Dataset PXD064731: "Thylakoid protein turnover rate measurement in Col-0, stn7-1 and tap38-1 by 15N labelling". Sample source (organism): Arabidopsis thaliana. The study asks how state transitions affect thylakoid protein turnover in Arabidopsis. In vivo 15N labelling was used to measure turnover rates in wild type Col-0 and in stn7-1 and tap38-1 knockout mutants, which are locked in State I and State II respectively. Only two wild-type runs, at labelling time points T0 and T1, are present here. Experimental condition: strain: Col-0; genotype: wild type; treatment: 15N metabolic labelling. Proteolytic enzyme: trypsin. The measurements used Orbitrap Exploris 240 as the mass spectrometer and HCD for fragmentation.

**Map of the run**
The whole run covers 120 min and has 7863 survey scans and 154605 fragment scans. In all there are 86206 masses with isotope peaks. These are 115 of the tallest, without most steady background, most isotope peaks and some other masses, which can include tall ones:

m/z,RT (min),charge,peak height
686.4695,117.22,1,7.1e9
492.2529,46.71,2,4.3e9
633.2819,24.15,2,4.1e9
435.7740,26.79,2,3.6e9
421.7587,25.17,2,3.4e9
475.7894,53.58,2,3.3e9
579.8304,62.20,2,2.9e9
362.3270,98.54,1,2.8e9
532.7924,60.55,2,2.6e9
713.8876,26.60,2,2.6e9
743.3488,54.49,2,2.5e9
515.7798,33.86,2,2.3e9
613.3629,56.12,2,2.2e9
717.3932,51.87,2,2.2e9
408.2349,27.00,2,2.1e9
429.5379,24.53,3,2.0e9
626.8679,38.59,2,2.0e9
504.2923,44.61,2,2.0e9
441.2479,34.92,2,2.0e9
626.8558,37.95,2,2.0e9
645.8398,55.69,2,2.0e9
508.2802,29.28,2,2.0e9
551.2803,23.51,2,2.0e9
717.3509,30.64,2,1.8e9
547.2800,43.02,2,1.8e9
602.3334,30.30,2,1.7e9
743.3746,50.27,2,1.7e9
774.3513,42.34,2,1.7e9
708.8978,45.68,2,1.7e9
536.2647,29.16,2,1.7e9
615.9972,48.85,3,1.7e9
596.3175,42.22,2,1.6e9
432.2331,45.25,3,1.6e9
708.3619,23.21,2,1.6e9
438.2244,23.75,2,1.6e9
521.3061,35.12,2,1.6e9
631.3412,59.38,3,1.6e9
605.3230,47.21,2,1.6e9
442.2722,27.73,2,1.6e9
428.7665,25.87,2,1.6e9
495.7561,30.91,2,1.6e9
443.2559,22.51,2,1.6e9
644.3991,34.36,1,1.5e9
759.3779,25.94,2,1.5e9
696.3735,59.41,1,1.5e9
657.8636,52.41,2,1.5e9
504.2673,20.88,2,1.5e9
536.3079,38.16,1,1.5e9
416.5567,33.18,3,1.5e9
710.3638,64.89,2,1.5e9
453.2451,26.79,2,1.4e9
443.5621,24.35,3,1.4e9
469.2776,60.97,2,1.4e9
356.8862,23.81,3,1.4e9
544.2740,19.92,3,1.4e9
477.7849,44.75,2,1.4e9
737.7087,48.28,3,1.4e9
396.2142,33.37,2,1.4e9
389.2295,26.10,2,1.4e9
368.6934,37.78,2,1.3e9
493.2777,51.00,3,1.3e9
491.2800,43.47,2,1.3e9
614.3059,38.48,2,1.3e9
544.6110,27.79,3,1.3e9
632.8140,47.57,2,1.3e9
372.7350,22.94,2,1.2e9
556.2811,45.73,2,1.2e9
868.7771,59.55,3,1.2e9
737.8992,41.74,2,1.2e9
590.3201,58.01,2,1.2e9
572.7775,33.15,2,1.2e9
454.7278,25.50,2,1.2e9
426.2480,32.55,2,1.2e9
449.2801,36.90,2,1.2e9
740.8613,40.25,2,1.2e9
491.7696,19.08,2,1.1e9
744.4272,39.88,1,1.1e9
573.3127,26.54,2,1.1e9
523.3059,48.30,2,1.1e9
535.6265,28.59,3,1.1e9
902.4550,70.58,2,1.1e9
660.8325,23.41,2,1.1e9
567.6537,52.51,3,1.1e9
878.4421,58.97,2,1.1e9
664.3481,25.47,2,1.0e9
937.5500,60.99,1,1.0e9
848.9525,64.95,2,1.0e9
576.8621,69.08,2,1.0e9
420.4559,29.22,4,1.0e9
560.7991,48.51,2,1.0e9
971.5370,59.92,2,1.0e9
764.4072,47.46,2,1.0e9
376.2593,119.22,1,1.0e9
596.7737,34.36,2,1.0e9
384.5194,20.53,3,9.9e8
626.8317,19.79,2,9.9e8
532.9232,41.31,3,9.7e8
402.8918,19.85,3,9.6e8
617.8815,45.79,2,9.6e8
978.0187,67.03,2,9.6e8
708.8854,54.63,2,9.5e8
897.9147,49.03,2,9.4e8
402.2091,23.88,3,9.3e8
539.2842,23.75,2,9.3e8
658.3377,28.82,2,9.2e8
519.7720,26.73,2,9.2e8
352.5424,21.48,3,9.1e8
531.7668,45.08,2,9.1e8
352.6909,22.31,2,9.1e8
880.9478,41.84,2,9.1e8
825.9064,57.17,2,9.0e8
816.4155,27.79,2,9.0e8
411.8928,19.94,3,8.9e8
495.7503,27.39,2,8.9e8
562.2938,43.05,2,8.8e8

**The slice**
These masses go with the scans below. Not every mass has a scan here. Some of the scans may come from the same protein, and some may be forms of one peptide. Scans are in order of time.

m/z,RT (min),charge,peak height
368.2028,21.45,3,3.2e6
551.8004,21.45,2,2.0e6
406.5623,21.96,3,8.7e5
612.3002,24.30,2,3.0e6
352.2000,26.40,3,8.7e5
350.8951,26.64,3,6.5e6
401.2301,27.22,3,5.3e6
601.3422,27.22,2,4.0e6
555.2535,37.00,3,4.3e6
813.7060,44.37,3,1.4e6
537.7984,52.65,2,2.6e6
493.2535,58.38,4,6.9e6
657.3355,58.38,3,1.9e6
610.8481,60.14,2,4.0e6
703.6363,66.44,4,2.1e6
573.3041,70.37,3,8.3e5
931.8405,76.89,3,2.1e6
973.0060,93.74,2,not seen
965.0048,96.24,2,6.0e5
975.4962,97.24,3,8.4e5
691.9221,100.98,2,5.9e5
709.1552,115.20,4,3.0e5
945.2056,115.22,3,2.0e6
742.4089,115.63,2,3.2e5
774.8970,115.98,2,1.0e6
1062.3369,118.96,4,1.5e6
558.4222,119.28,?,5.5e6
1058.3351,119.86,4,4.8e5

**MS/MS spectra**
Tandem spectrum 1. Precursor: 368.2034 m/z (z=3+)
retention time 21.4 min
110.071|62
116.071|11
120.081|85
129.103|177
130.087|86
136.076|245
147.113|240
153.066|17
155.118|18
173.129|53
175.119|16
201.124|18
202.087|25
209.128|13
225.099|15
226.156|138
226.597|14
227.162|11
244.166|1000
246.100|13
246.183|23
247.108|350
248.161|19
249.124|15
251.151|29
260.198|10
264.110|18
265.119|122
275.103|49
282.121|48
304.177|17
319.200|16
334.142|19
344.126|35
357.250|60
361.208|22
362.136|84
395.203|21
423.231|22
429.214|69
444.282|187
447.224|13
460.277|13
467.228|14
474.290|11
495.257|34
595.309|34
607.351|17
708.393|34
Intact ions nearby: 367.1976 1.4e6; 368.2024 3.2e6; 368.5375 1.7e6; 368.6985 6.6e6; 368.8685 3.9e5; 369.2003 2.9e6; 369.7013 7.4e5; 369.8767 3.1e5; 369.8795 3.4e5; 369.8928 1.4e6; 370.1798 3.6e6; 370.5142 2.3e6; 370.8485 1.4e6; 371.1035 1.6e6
Fragment assignments: 147.113 (y1 +K) | 248.161 (y2 +T) | 319.200 (y3 +A) | 595.309 (y5 +FE) | 708.393 (y6 +I) | 423.231 (y7^2 +H) | 495.257 (y9^2 +GS) | 395.203 (b4) | 129.103 (y1-H2O) | 130.087 (y1-NH3) | 116.071 (y2-NH3^2) | 110.071 (immonium H) | 120.081 (immonium F)
Suggested sequence: LGSHIFEATK - 99%

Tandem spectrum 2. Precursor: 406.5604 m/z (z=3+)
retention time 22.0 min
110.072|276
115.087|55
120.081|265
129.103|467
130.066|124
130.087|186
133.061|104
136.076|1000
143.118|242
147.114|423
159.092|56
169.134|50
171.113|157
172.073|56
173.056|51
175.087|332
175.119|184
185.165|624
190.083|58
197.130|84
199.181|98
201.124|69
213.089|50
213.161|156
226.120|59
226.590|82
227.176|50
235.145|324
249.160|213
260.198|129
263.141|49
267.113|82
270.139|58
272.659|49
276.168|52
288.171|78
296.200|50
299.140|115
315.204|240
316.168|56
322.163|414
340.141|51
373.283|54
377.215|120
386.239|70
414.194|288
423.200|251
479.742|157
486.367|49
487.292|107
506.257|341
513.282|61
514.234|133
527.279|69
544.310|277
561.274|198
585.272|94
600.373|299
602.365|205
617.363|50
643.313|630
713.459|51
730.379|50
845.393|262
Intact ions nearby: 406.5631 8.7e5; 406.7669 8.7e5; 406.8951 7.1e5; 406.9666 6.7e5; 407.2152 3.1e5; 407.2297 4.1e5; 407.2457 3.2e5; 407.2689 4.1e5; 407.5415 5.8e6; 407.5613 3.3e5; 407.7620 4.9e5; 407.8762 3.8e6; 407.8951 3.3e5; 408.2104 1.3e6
Fragment assignments: 147.114 (y1 +K) | 260.198 (y2 +L) | 373.283 (y3 +L) | 486.367 (y4 +L) | 514.234 (b4) | 585.272 (b5 +A) | 845.393 (b7 +M(ox)L) | 423.200 (b7^2) | 479.742 (b8^2 +L) | 129.103 (y1-H2O) | 130.087 (y1-NH3) | 414.194 (b7-H2O^2) | 527.279 (b9-H2O^2)
Suggested sequence: NRNEAM(ox)LLLK - 99%

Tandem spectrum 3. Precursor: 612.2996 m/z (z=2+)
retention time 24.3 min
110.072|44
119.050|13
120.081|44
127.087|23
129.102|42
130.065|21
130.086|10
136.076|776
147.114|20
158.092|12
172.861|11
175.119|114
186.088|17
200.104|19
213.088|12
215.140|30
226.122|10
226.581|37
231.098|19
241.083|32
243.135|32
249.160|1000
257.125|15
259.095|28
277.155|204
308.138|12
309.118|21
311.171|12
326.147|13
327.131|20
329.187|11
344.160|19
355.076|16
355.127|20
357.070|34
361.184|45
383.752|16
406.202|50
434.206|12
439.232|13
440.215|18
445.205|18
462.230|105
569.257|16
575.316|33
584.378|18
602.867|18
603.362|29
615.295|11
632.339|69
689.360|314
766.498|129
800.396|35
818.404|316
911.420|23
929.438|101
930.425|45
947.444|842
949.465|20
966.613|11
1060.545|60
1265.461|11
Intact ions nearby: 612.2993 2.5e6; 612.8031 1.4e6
Fragment assignments: 175.119 (y1 +R) | 361.184 (y3 +GE) | 462.230 (y4 +T) | 575.316 (y5 +L) | 632.339 (y6 +G) | 689.360 (y7 +G) | 818.404 (y8 +E) | 947.444 (y9 +E) | 277.155 (b2 +YI) | 406.202 (b3 +E) | 158.092 (y1-NH3) | 344.160 (y3-NH3) | 445.205 (y4-NH3) | 800.396 (y8-H2O) | 929.438 (y9-H2O) | 930.425 (y9-NH3) | 249.160 (a2) | 215.140 (int(LT)) | 231.098 (int(EE-CO)) | 241.083 (int(EE-H2O)) | 243.135 (int(IE)) | 259.095 (int(EE)) | 136.076 (immonium Y)
Suggested sequence: YIEEGGLTGER - 99%

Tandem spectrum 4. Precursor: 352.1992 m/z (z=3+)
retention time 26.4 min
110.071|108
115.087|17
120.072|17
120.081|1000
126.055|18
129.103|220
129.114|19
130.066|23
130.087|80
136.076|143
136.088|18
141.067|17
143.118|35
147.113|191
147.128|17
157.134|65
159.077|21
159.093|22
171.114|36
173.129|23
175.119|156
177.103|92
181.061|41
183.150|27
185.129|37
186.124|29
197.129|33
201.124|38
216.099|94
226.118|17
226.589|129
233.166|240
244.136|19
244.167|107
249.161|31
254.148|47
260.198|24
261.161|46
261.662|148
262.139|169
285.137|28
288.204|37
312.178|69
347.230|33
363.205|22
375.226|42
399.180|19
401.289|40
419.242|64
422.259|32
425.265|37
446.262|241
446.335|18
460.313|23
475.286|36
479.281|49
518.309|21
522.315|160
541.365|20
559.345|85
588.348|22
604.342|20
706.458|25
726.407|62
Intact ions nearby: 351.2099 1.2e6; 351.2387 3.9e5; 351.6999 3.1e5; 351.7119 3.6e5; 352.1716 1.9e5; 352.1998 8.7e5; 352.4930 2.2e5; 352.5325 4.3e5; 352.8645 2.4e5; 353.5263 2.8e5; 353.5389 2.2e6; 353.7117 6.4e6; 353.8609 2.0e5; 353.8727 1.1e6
Fragment assignments: 175.119 (y1 +R) | 312.178 (y2 +H) | 425.265 (y3 +I) | 522.315 (y4 +P) | 261.662 (y4^2) | 726.407 (y6 +GF) | 216.099 (b2 +SQ) | 110.071 (immonium H) | 120.081 (immonium F) | 129.114 (immonium R)
Suggested sequence: SQIGFPIHR - 99%

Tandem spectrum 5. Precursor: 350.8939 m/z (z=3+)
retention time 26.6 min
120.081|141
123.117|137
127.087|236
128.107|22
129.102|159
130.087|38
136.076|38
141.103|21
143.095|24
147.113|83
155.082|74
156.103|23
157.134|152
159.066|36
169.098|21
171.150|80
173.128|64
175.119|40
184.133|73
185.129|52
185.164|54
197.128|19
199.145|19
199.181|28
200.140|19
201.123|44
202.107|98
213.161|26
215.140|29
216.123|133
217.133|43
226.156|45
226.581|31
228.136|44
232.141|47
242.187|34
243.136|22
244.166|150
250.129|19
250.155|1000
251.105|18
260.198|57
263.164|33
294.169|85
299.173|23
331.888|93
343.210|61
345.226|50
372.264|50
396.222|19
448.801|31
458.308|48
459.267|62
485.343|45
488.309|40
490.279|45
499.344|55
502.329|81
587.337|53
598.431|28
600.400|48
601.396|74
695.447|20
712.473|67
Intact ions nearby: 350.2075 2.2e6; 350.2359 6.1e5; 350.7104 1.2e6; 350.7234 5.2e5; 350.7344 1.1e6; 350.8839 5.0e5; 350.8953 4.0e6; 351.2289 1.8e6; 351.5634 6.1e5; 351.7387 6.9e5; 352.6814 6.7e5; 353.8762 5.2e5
Fragment assignments: 147.113 (y1 +K) | 244.166 (y2 +P) | 372.264 (y3 +K) | 485.343 (y4 +L) | 598.431 (y5 +L) | 712.473 (y6 +N) | 448.801 (y8^2 +AL) | 331.888 (y9^3 +P) | 155.082 (b2 +GP) | 129.102 (y1-H2O) | 130.087 (y1-NH3) | 226.156 (y2-H2O) | 695.447 (y6-NH3) | 127.087 (a2)
Suggested sequence: GPALNLLKPK - 99%

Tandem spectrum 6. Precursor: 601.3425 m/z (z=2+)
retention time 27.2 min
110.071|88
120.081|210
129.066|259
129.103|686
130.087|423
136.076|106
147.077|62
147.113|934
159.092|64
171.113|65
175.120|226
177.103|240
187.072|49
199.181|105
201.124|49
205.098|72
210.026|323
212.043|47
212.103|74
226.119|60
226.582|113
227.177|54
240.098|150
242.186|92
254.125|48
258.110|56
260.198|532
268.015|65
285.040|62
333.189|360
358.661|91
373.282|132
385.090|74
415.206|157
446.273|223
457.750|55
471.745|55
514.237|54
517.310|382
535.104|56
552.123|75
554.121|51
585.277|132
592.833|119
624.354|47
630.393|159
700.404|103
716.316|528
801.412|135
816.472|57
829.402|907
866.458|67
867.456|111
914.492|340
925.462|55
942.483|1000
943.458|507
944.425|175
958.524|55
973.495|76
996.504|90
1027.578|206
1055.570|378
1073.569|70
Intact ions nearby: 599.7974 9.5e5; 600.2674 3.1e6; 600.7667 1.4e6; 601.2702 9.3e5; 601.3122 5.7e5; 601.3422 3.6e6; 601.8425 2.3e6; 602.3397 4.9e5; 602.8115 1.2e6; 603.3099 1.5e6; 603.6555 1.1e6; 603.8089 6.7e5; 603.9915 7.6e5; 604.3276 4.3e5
Compared with scan 2, the neutral mass is about 15.99 Da lighter. Shared peaks include scan 2's b4, b5, y1, y2 and y3. Moved by the same mass, divided by the ion's charge: that scan's b7 to 829.402, b7^2 to 415.206, b8^2 to 471.745.
Fragment assignments: 147.113 (y1 +K) | 260.198 (y2 +L) | 373.282 (y3 +L) | 514.237 (b4) | 585.277 (b5 +A) | 716.316 (b6 +M) | 358.661 (b6^2) | 829.402 (b7 +L) | 415.206 (b7^2) | 942.483 (b8 +L) | 471.745 (b8^2) | 1055.570 (b9 +L) | 129.103 (y1-H2O) | 130.087 (y1-NH3) | 242.186 (y2-H2O) | 457.750 (y8-NH3^2) | 254.125 (b2-NH3) | 925.462 (b8-NH3) | 914.492 (a8) | 1027.578 (a9) | 592.833 (precursor-NH3^2) | 199.181 (int(LL-CO)) | 227.177 (int(LL))
Suggested sequence: NRNEAMLLLK - 99%

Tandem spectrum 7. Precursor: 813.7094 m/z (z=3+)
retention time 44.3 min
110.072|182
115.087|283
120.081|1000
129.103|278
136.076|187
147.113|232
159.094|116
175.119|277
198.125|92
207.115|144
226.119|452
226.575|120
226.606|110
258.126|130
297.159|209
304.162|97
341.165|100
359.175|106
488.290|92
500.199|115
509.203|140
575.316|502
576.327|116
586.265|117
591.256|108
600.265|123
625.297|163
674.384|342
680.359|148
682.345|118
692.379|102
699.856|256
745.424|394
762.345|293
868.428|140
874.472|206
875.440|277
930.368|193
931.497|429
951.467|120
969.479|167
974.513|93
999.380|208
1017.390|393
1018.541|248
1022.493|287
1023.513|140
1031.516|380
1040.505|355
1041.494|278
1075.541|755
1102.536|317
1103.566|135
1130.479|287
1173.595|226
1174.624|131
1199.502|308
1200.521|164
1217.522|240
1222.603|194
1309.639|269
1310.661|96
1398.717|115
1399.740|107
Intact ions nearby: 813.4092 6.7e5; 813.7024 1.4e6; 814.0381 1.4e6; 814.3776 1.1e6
Fragment assignments: 175.119 (y1 +R) | 304.162 (y2 +E) | 488.290 (y4 +AL) | 575.316 (y5 +S) | 674.384 (y6 +V) | 745.424 (y7 +A) | 874.472 (y8 +E) | 931.497 (y9 +G) | 1075.541 (y11 +GS) | 1222.603 (y12 +F) | 1309.639 (y13 +S) | 586.265 (b6) | 930.368 (b9 +NDD) | 1017.390 (b10 +S) | 509.203 (b10^2) | 1130.479 (b11 +L) | 1217.522 (b12 +S) | 999.380 (b10-H2O) | 500.199 (b10-H2O^2) | 1199.502 (b12-H2O) | 120.081 (immonium F)
Suggested sequence: RGDGAENDDSLSFGSGEAVSALER - 99%

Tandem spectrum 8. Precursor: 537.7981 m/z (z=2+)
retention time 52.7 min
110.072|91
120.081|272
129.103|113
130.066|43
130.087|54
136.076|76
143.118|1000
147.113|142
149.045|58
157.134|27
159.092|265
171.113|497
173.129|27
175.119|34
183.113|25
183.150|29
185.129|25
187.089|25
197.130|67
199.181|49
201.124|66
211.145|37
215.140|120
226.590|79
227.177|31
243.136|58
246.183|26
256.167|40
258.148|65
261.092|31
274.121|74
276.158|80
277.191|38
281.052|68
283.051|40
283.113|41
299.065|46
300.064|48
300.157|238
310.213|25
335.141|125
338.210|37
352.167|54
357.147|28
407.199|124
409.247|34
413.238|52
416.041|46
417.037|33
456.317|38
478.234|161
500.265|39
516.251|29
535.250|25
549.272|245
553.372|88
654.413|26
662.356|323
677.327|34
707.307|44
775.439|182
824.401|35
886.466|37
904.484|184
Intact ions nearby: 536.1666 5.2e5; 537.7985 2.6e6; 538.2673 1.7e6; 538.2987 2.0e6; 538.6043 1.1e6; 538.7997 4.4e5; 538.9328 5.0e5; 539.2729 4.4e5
Fragment assignments: 147.113 (y1 +K) | 276.158 (y2 +E) | 407.199 (y3 +M) | 478.234 (y4 +A) | 549.272 (y5 +A) | 662.356 (y6 +L) | 775.439 (y7 +I) | 904.484 (y8 +E) | 171.113 (b2 +GL) | 300.157 (b3 +E) | 413.238 (b4 +I) | 129.103 (y1-H2O) | 130.087 (y1-NH3) | 258.148 (y2-H2O) | 886.466 (y8-H2O) | 143.118 (a2) | 157.134 (int(LA-CO)) | 185.129 (int(LA)) | 199.181 (int(IL-CO)) | 215.140 (int(LE-CO)) | 227.177 (int(IL)) | 243.136 (int(LE)) | 256.167 (int(LAA)) | 261.092 (int(ME)) | 274.121 (int(AAM))
Suggested sequence: GLEILAAMEK - 99%

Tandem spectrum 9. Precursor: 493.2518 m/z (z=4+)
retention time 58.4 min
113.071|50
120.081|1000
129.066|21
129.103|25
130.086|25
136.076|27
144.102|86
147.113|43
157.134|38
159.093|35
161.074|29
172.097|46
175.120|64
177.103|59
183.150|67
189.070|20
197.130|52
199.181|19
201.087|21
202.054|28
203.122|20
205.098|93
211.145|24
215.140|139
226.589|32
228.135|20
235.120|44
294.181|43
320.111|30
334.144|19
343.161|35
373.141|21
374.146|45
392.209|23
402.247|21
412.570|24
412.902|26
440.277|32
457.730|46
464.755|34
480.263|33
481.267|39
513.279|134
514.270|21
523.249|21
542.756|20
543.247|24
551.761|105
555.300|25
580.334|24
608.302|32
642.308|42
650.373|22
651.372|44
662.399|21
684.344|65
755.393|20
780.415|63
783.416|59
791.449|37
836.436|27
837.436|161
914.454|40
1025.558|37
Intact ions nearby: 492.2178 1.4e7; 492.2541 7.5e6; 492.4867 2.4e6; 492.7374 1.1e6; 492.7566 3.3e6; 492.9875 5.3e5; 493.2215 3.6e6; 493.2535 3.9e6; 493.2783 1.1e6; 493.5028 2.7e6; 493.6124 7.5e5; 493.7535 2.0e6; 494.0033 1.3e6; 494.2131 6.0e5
Fragment assignments: 175.120 (y1 +R) | 440.277 (y3 +HK) | 555.300 (y4 +D) | 684.344 (y5 +E) | 783.416 (y6 +V) | 392.209 (y6^2) | 914.454 (y7 +M) | 457.730 (y7^2) | 523.249 (y8^2 +M) | 551.761 (y9^2 +G) | 608.302 (y10^2 +L) | 228.135 (b2 +VQ) | 343.161 (b3 +D) | 642.308 (b6 +VAE) | 755.393 (b7 +L) | 542.756 (y9-H2O^2) | 543.247 (y9-NH3^2)
Suggested sequence: VQDVAELLGMMVEDHKR - 99%

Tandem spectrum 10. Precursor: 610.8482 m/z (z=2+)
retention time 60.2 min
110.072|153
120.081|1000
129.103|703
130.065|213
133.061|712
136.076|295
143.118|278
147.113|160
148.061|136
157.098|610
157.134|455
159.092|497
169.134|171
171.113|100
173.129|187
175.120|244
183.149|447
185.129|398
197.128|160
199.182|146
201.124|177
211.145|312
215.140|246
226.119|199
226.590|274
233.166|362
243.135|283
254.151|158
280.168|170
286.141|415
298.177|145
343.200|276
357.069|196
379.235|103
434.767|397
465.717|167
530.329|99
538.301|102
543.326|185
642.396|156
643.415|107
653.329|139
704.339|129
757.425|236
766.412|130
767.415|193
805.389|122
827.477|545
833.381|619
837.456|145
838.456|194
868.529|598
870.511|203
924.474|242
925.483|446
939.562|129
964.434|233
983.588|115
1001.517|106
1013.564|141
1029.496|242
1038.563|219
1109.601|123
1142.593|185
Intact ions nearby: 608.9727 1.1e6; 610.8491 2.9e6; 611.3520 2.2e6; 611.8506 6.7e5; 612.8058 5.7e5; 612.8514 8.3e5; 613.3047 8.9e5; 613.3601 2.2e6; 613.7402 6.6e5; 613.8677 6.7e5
Fragment assignments: nothing assigned
Suggested sequence: unidentified

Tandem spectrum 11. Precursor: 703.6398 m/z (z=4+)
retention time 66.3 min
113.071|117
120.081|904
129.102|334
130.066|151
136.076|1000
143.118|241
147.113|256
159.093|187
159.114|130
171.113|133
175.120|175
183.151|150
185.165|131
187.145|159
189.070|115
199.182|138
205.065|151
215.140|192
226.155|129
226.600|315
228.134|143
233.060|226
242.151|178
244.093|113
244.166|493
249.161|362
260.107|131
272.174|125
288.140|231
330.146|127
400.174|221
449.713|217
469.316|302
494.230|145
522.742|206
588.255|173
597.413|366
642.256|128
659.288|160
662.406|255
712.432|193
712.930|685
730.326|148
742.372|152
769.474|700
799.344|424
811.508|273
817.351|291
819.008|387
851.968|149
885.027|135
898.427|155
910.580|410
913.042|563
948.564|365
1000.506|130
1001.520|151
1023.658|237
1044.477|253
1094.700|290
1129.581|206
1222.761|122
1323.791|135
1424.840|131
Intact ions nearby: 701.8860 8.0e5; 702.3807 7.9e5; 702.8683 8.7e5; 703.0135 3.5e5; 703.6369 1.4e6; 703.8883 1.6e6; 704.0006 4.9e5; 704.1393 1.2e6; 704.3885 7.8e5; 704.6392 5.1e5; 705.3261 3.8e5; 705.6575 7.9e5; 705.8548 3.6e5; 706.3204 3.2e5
Fragment assignments: 147.113 (y1 +K) | 244.166 (y2 +P) | 469.316 (y4 +PK) | 597.413 (y5 +K) | 712.432 (y6 +D) | 811.508 (y7 +V) | 910.580 (y8 +V) | 1023.658 (y9 +I) | 1094.700 (y10 +A) | 1222.761 (y11 +Q) | 1323.791 (y12 +T) | 662.406 (y12^2) | 1424.840 (y13 +T) | 712.930 (y13^2) | 769.474 (y14^2 +L) | 819.008 (y15^2 +V) | 913.042 (y17^2 +GM) | 948.564 (y18^2 +A) | 588.255 (b5) | 659.288 (b6 +A) | 730.326 (b7 +A) | 817.351 (b8 +S) | 1044.477 (b11 +VAG) | 129.102 (y1-H2O) | 226.155 (y2-H2O) | 642.256 (b6-NH3) | 799.344 (b8-H2O) | 898.427 (b9-H2O) | 143.118 (int(VA-CO)) | 171.113 (int(VA)) | 187.145 (int(LT-CO)) | 189.070 (int(GM)) | 215.140 (int(LT)) | 228.134 (int(VAG)) | 244.093 (int(Q(deam)N)) | 260.107 (int(AGM)) | 288.140 (int(GMV))
Suggested sequence: C(cam)ALQ(deam)NAASVAGMVLTTQAIVVDKPKPK - 55%; else C(cam)ALQN(deam)AASVAGMVLTTQAIVVDKPKPK - 25%; else something unlisted - 20%

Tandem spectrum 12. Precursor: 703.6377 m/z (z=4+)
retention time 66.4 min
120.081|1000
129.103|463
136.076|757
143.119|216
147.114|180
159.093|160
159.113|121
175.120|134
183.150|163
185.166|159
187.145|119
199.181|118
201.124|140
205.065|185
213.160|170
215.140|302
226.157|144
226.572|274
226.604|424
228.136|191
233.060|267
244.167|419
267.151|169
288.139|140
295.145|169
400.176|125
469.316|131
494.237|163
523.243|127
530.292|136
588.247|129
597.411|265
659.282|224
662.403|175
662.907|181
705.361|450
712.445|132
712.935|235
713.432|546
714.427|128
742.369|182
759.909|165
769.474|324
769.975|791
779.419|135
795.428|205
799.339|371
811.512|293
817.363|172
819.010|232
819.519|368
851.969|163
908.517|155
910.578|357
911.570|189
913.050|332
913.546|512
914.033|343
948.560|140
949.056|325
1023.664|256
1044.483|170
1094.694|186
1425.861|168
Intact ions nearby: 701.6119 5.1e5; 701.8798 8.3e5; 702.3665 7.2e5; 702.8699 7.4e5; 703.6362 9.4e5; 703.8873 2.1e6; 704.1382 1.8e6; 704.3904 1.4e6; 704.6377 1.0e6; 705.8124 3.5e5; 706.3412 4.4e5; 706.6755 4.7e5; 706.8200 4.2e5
Fragment assignments: 147.114 (y1 +K) | 244.167 (y2 +P) | 469.316 (y4 +PK) | 597.411 (y5 +K) | 712.445 (y6 +D) | 811.512 (y7 +V) | 910.578 (y8 +V) | 1023.664 (y9 +I) | 1094.694 (y10 +A) | 662.403 (y12^2 +TQ) | 712.935 (y13^2 +T) | 769.474 (y14^2 +L) | 819.010 (y15^2 +V) | 913.050 (y17^2 +GM) | 948.560 (y18^2 +A) | 588.247 (b5) | 659.282 (b6 +A) | 817.363 (b8 +AS) | 1044.483 (b11 +VAG) | 129.103 (y1-H2O) | 226.157 (y2-H2O) | 799.339 (b8-H2O) | 228.136 (int(VAG)) | 288.139 (int(GMV)) | 662.907 (y12^2 isotope) | 913.546 (y17^2 isotope)
Suggested sequence: C(cam)ALQN(deam)AASVAGMVLTTQAIVVDKPKPK - 45%; else C(cam)ALQ(deam)NAASVAGMVLTTQAIVVDKPKPK - 40%; else something unlisted - 15%

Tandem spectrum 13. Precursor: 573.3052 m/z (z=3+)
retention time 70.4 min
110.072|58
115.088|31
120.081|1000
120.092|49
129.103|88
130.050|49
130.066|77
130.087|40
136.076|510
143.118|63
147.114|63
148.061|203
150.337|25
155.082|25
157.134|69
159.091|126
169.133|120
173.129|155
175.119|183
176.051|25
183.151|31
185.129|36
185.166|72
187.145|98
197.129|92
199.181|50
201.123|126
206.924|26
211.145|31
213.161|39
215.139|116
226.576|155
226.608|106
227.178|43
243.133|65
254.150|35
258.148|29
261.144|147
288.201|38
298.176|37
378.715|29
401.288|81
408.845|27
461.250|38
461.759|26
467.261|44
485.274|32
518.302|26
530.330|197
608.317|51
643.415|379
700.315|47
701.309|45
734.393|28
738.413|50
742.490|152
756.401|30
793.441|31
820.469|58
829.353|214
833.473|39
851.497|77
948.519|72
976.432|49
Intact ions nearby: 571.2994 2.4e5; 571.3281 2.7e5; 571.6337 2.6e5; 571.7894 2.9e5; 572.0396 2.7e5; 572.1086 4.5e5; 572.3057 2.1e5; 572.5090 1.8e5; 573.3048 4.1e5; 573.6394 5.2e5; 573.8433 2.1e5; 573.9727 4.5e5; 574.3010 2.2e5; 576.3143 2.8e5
Fragment assignments: 175.119 (y1 +R) | 288.201 (y2 +L) | 401.288 (y3 +L) | 530.330 (y4 +E) | 643.415 (y5 +L) | 742.490 (y6 +V) | 211.145 (b2 +IP) | 700.315 (b6) | 829.353 (b7 +E) | 976.432 (b8 +F) | 183.151 (a2) | 120.081 (immonium F)
Suggested sequence: IPC(cam)QSNEFVLELLR - 99%

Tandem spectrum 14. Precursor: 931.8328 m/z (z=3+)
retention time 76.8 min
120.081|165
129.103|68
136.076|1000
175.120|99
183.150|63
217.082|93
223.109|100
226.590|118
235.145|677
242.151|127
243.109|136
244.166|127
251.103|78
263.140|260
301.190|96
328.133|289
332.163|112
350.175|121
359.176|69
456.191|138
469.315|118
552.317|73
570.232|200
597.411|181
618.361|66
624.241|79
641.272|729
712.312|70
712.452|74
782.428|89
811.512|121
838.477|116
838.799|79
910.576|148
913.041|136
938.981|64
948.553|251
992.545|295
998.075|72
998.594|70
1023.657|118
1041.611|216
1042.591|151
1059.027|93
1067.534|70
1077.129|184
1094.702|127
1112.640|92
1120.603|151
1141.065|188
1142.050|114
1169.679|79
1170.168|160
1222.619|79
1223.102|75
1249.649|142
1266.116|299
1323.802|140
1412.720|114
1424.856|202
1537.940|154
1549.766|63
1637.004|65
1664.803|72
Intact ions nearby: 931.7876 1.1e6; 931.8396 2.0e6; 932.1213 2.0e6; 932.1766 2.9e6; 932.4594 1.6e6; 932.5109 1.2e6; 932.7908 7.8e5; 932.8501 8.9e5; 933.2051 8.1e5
Fragment assignments: 244.166 (y2 +PK) | 469.315 (y4 +PK) | 597.411 (y5 +K) | 811.512 (y7 +VD) | 910.576 (y8 +V) | 1023.657 (y9 +I) | 1094.702 (y10 +A) | 1323.802 (y12 +TQ) | 1424.856 (y13 +T) | 1537.940 (y14 +L) | 1637.004 (y15 +V) | 913.041 (y17^2 +GM) | 948.553 (y18^2 +A) | 998.075 (y19^2 +V) | 1041.611 (y20^2 +S) | 1077.129 (y21^2 +A) | 1112.640 (y22^2 +A) | 1169.679 (y23^2 +N) | 328.133 (b3 +C(pyrocam)AL) | 456.191 (b4 +Q) | 570.232 (b5 +N) | 641.272 (b6 +A) | 712.312 (b7 +A) | 129.103 (y1-H2O) | 624.241 (b6-NH3) | 359.176 (int(VAGM))
Suggested sequence: C(pyrocam)ALQNAASVAGMVLTTQAIVVDKPKPK - 40%; else something unlisted - 60%

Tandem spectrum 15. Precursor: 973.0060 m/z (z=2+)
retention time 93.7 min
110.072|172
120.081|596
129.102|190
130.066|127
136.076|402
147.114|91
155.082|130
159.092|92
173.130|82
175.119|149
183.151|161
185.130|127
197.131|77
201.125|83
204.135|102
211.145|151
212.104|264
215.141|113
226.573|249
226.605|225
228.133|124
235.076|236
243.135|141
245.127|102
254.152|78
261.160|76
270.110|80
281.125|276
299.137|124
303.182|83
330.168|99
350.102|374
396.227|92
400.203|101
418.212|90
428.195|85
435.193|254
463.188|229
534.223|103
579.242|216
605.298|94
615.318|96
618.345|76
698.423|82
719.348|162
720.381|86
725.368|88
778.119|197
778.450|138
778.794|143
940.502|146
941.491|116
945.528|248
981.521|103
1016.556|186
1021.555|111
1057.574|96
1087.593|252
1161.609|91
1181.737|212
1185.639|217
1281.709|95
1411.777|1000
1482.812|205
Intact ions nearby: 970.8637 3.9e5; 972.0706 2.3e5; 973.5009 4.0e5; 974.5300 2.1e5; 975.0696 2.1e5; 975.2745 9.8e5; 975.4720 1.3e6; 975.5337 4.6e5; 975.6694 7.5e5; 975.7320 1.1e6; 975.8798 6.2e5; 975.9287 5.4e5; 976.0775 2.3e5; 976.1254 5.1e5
Fragment assignments: 175.119 (y1 +R) | 303.182 (y3 +GA) | 719.348 (y7) | 945.528 (y9 +LI) | 1016.556 (y10 +A) | 1087.593 (y11 +A) | 1411.777 (y14 +PNL) | 1482.812 (y15 +A) | 235.076 (b2 +M(ox)S) | 350.102 (b3 +D) | 463.188 (b4 +I) | 534.223 (b5 +A) | 435.193 (a4) | 228.133 (int(VGA)) | 396.227 (int(IAPN))
Suggested sequence: M(ox)SDIAPNLAALIGEMVGAR - 99%

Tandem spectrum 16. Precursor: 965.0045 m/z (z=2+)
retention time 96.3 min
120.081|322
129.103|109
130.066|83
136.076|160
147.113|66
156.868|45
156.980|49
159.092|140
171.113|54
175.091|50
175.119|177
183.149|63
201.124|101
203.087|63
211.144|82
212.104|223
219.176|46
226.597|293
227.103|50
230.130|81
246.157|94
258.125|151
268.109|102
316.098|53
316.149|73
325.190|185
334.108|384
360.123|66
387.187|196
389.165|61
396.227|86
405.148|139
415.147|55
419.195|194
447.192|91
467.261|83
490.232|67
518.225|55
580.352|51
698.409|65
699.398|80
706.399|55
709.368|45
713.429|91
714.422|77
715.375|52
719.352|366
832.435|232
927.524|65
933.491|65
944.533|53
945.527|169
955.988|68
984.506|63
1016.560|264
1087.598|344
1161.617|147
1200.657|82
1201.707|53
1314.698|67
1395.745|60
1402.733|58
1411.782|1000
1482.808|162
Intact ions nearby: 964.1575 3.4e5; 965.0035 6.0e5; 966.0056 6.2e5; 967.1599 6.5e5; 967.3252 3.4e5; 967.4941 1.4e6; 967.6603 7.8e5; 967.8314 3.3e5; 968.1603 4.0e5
Relative to scan 15, the neutral mass is about 16.00 Da lighter. Shared peaks include that scan's y1, y7, y9, y10, y11, y14 and y15. Shifted by that mass: that scan's b3 to 334.108, b4 to 447.192, b5 to 518.225.
Fragment assignments: 175.119 (y1 +R) | 246.157 (y2 +A) | 719.352 (y7) | 832.435 (y8 +I) | 945.527 (y9 +L) | 1016.560 (y10 +A) | 1087.598 (y11 +A) | 1411.782 (y14 +PNL) | 706.399 (y14^2) | 1482.808 (y15 +A) | 334.108 (b3 +MSD) | 447.192 (b4 +I) | 518.225 (b5 +A) | 927.524 (y9-H2O) | 316.098 (b3-H2O) | 419.195 (a4) | 490.232 (a5) | 955.988 (precursor-H2O^2) | 171.113 (int(IG)) | 212.104 (int(PN)) | 316.149 (int(SDI)) | 325.190 (int(PNL)) | 387.187 (int(SDIA)) | 396.227 (int(IAPN)) | 467.261 (int(PNLAA))
Suggested sequence: MSDIAPNLAALIGEMVGAR - 99%

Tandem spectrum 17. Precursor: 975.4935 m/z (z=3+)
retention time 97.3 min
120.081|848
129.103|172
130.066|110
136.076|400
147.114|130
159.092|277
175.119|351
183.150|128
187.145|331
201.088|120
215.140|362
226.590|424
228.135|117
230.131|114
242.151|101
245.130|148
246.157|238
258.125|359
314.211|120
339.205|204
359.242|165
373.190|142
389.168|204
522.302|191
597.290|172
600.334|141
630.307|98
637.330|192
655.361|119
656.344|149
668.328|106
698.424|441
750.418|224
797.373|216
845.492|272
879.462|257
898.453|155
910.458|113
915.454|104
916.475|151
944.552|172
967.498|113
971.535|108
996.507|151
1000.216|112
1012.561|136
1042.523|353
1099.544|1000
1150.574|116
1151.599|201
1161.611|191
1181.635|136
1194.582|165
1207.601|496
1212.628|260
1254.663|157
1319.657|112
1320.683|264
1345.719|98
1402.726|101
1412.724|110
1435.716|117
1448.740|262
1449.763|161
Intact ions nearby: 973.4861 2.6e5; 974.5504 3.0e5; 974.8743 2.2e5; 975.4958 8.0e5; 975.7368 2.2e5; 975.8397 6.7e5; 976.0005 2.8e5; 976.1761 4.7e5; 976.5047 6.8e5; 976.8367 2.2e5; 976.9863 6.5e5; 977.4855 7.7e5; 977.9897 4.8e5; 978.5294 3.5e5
Fragment assignments: 175.119 (y1 +R) | 246.157 (y2 +A) | 359.242 (y3 +L) | 522.302 (y4 +Y) | 637.330 (y5 +D) | 750.418 (y6 +I) | 879.462 (y7 +E) | 1042.523 (y8 +Y) | 1099.544 (y9 +G) | 1212.628 (y10 +L) | 1412.724 (y12 +AE) | 215.140 (b2 +TL) | 314.211 (b3 +V) | 916.475 (b8) | 1254.663 (b11 +PLQ) | 656.344 (b6-H2O) | 187.145 (a2) | 339.205 (int(PLQ)) | 597.290 (int(PLQEE)) | 668.328 (int(PLQEEA)) | 136.076 (immonium Y) | 159.092 (immonium W)
Suggested sequence: TLVSSWIEPLQEEAELGYEIDYLAR - 99%

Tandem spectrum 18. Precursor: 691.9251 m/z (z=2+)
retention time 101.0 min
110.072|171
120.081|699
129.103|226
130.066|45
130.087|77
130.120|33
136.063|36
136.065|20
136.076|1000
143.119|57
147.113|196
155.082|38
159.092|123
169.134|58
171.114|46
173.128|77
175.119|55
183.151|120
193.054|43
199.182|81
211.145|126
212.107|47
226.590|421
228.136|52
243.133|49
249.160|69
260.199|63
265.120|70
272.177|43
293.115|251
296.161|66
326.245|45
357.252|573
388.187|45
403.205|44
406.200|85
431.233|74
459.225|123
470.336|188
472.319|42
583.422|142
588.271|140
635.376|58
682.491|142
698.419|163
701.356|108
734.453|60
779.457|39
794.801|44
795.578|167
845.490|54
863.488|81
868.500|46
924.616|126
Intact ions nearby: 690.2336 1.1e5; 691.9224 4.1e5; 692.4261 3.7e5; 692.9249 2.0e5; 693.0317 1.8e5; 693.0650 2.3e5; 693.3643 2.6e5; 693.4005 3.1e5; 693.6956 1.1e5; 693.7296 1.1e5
Fragment assignments: 147.113 (y1 +K) | 260.199 (y2 +L) | 357.252 (y3 +P) | 470.336 (y4 +L) | 583.422 (y5 +I) | 682.491 (y6 +V) | 795.578 (y7 +L) | 924.616 (y8 +E) | 296.161 (b3 +(pyro)-QAL) | 459.225 (b4 +Y) | 588.271 (b5 +E) | 701.356 (b6 +L) | 129.103 (y1-H2O) | 130.087 (y1-NH3) | 155.082 (a2) | 431.233 (a4) | 183.151 (int(LP-CO)) | 211.145 (int(LP)) | 243.133 (int(EL)) | 265.120 (int(YE-CO)) | 293.115 (int(YE)) | 326.245 (int(LVI)) | 388.187 (int(LYE-H2O)) | 406.200 (int(LYE)) | 136.076 (immonium Y)
Suggested sequence: (pyro)-QALYELVILPLK - 99%

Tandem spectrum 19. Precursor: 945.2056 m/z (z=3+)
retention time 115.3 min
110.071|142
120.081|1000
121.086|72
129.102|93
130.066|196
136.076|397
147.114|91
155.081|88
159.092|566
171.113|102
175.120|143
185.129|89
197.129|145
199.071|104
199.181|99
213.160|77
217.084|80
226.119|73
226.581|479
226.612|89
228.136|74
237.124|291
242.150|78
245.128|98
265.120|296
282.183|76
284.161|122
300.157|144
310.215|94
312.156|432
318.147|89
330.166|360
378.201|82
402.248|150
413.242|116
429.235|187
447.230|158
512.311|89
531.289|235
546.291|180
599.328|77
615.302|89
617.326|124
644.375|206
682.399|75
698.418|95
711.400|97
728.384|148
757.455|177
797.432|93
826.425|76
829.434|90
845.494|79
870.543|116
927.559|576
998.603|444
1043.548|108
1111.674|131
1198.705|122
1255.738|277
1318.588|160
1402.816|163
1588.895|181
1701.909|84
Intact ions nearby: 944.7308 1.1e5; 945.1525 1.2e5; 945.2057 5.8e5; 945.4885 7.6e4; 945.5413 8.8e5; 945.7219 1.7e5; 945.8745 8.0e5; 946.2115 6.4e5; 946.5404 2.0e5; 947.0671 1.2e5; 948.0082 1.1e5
Fragment assignments: 175.120 (y1 +R) | 402.248 (y3 +IN) | 531.289 (y4 +E) | 644.375 (y5 +I) | 757.455 (y6 +L) | 870.543 (y7 +L) | 927.559 (y8 +G) | 998.603 (y9 +A) | 1111.674 (y10 +L) | 1198.705 (y11 +S) | 1255.738 (y12 +G) | 1402.816 (y13 +F) | 1588.895 (y14 +W) | 265.120 (b2 +TY) | 378.201 (b3 +L) | 447.230 (b4-H2O) | 546.291 (b5-H2O) | 617.326 (b6-H2O) | 237.124 (a2) | 171.113 (int(VA)) | 185.129 (int(LA)) | 197.129 (int(PV)) | 213.160 (int(VL)) | 228.136 (int(IN)) | 242.150 (int(LAG)) | 310.215 (int(PVL)) | 120.081 (immonium F) | 136.076 (immonium Y) | 159.092 (immonium W) | 121.086 (immonium F isotope)
Suggested sequence: TYLSVAPVLSTLWFGSLAGLLIEINR - 99%

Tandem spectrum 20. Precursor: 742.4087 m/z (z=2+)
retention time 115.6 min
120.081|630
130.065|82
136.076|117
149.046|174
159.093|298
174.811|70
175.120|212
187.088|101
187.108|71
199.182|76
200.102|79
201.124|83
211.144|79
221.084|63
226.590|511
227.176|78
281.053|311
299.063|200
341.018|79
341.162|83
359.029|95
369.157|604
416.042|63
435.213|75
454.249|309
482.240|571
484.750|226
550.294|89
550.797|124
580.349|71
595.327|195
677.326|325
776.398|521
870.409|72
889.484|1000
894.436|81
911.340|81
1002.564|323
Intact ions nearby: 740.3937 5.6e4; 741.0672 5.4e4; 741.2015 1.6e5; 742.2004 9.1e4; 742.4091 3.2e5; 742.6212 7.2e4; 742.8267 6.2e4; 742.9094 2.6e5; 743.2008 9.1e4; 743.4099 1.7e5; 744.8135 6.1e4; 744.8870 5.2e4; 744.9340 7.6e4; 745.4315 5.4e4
Fragment assignments: 175.120 (y1 +R) | 677.326 (y5) | 776.398 (y6 +V) | 889.484 (y7 +L) | 1002.564 (y8 +I) | 369.157 (b3 +(pyro)-QAW) | 482.240 (b4 +L) | 595.327 (b5 +I) | 341.162 (a3) | 454.249 (a4) | 199.182 (int(LI-CO)) | 227.176 (int(LI)) | 159.093 (immonium W)
Suggested sequence: (pyro)-QAWLILVEELMR - 90%

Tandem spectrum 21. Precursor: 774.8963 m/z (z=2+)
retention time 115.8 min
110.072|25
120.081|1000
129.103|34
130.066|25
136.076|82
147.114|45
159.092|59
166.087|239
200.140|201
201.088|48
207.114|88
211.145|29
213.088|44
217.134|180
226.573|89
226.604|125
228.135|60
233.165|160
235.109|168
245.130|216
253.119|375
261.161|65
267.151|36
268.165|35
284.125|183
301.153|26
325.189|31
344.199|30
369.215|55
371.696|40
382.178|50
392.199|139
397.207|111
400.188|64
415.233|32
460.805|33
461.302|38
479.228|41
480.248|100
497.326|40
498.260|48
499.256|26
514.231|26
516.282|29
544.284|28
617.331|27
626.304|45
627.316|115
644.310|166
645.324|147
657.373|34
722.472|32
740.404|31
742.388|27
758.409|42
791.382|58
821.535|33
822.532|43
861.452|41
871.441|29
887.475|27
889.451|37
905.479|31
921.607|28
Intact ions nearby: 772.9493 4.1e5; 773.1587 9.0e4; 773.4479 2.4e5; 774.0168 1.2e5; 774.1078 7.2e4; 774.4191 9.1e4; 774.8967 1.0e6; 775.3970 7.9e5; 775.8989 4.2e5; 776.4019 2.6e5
Fragment assignments: 166.087 (y1 +F) | 253.119 (y2 +S) | 400.188 (y3 +F) | 644.310 (y5 +PF) | 791.382 (y6 +F) | 261.161 (b2 +LF) | 544.284 (b5 +PDA) | 758.409 (b7 +LT) | 905.479 (b8 +F) | 235.109 (y2-H2O) | 382.178 (y3-H2O) | 626.304 (y5-H2O) | 740.404 (b7-H2O) | 887.475 (b8-H2O) | 233.165 (a2) | 516.282 (a5) | 213.088 (int(PD)) | 217.134 (int(FP-CO)) | 245.130 (int(FP)) | 284.125 (int(PDA)) | 392.199 (int(FPF)) | 397.207 (int(PDAL)) | 479.228 (int(PFFS)) | 498.260 (int(PDALT)) | 645.324 (int(PDALTF)) | 120.081 (immonium F)
Suggested sequence: LFPDALTFPFFSF - 98%

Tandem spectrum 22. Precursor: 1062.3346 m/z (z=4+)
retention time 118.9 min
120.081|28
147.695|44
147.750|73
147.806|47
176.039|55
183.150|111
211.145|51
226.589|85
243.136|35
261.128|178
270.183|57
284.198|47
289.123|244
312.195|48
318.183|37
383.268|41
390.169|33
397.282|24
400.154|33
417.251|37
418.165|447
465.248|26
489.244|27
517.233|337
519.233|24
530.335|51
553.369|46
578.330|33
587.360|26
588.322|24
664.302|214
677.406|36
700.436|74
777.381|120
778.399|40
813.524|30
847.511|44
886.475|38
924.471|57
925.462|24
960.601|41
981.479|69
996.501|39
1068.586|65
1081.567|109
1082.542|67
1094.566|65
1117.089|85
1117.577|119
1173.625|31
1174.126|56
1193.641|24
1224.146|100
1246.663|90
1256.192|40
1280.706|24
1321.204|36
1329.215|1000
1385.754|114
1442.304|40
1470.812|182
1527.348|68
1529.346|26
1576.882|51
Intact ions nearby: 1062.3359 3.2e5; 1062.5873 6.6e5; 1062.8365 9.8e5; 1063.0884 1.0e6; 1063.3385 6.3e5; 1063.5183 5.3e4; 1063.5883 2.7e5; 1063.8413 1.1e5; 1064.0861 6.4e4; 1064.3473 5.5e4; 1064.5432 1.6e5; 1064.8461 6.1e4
Fragment assignments: 996.501 (y16^2) | 1081.567 (y18^2 +GL) | 1117.089 (y19^2 +A) | 1173.625 (y20^2 +L) | 1224.146 (y21^2 +T) | 1280.706 (y22^2 +I) | 1329.215 (y23^2 +P) | 886.475 (y23^3) | 1385.754 (y24^2 +I) | 1442.304 (y25^2 +L) | 1470.812 (y26^2 +G) | 1527.348 (y27^2 +L) | 1576.882 (y28^2 +V) | 176.039 (b1 +(fo)-M(ox)) | 289.123 (b2 +I) | 418.165 (b3 +E) | 517.233 (b4 +V) | 664.302 (b5 +F) | 777.381 (b6 +L) | 924.471 (b7 +F) | 981.479 (b8 +G) | 1094.566 (b9 +I) | 1193.641 (b10 +V) | 778.399 (y12-H2O^2) | 400.154 (b3-H2O) | 261.128 (a2) | 390.169 (a3) | 489.244 (a4) | 183.150 (int(IP-CO)) | 211.145 (int(IP)) | 243.136 (int(IE)) | 270.183 (int(GIV)) | 284.198 (int(LGL)) | 312.195 (int(PIT)) | 318.183 (int(LFG)) | 383.268 (int(GIVL)) | 397.282 (int(LGLI)) | 417.251 (int(FGIV)) | 465.248 (int(FLFG)) | 120.081 (immonium F) | 1174.126 (y20^2 isotope)
Suggested sequence: (fo)-M(ox)IEVFLFGIVLGLIPITLAGLFVTAYLQYRRGDQLDF - 90%

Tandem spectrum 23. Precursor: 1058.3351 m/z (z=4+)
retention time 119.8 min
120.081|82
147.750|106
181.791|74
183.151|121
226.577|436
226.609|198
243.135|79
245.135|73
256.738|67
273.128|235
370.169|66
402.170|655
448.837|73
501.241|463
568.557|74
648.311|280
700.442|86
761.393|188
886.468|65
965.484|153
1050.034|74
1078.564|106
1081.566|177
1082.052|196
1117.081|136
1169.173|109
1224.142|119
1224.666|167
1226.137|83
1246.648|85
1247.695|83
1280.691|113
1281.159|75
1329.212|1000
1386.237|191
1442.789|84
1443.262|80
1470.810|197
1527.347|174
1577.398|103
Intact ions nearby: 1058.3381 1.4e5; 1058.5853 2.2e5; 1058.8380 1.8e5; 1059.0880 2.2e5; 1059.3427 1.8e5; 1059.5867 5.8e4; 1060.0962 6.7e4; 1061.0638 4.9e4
Fragment assignments: 1081.566 (y18^2) | 1117.081 (y19^2 +A) | 1224.142 (y21^2 +TL) | 1280.691 (y22^2 +I) | 1329.212 (y23^2 +P) | 886.468 (y23^3) | 1470.810 (y26^2 +GLI) | 1527.347 (y27^2 +L) | 273.128 (b2 +(fo)-MI) | 402.170 (b3 +E) | 501.241 (b4 +V) | 648.311 (b5 +F) | 761.393 (b6 +L) | 965.484 (b8 +FG) | 1078.564 (b9 +I) | 245.135 (a2) | 243.135 (int(IE)) | 120.081 (immonium F)
Suggested sequence: (fo)-MIEVFLFGIVLGLIPITLAGLFVTAYLQYRRGDQLDF - 40%; else something unlisted - 60%

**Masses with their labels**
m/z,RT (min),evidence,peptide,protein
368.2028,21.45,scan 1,LGSHIFEATK,Nucleolar protein 56 (A0A178WNA8)
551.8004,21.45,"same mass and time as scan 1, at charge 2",LGSHIFEATK,Nucleolar protein 56 (A0A178WNA8)
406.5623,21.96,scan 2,NRNEAM(ox)LLLK,RER4
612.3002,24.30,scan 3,YIEEGGLTGER,T6K12.12
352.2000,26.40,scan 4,SQIGFPIHR,Phosphoglycerate mutase family protein (A0A1I9LN21)
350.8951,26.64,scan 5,GPALNLLKPK,T6K12.12
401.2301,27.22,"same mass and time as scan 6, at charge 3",NRNEAMLLLK,RER4
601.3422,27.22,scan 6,NRNEAMLLLK,RER4
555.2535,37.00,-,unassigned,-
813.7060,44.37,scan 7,RGDGAENDDSLSFGSGEAVSALER,T6K12.12
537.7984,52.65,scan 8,GLEILAAMEK,T6K12.12
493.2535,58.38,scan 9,VQDVAELLGMMVEDHKR,T6K12.12
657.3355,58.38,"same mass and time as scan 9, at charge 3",VQDVAELLGMMVEDHKR,T6K12.12
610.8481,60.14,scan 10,unassigned,-
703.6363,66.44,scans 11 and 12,C(cam)ALQ(deam)NAASVAGMVLTTQAIVVDKPKPK (uncertain),"CPN60A1, if the peptide is right"
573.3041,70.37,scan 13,IPC(cam)QSNEFVLELLR,Nucleolar protein 56 (A0A178WNA8)
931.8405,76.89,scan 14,C(pyrocam)ALQNAASVAGMVLTTQAIVVDKPKPK (only a guess),"CPN60A1, if the peptide is right"
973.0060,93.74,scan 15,M(ox)SDIAPNLAALIGEMVGAR,Nucleolar protein 56 (A0A178WNA8)
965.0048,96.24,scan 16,MSDIAPNLAALIGEMVGAR,Nucleolar protein 56 (A0A178WNA8)
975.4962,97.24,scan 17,TLVSSWIEPLQEEAELGYEIDYLAR,T6K12.12
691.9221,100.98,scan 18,(pyro)-QALYELVILPLK,AAA+ ATPase domain-containing protein (A0A654GAV3)
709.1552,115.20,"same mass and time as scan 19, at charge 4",TYLSVAPVLSTLWFGSLAGLLIEINR,psaJ
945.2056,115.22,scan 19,TYLSVAPVLSTLWFGSLAGLLIEINR,psaJ
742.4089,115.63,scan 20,(pyro)-QAWLILVEELMR,T6K12.12
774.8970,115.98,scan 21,LFPDALTFPFFSF,psaJ
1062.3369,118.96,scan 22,(fo)-M(ox)IEVFLFGIVLGLIPITLAGLFVTAYLQYRRGDQLDF,petG
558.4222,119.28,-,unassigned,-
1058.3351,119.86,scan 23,(fo)-MIEVFLFGIVLGLIPITLAGLFVTAYLQYRRGDQLDF (only a guess),"petG, if the peptide is right"

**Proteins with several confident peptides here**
- Scans 1, 13, 15 and 16: 3 peptides of Nucleolar protein 56 (At1g56110, A0A178WNA8). These scans cover residues 103-126 and 292-310 of its 522 residues.
- Scans 3, 5, 7, 8, 9, 17 and 20: 7 peptides of T6K12.12 protein (T6K12.12, Q9M8Y2). These scans cover residues 47-70, 162-171, 178-189, 304-320, 414-449 and 526-535 of its 913 residues.
- Scans 19 and 21: 2 peptides of Photosystem I reaction center subunit IX (psaJ, P56769). These scans cover residues 6-44 of its 44 residues.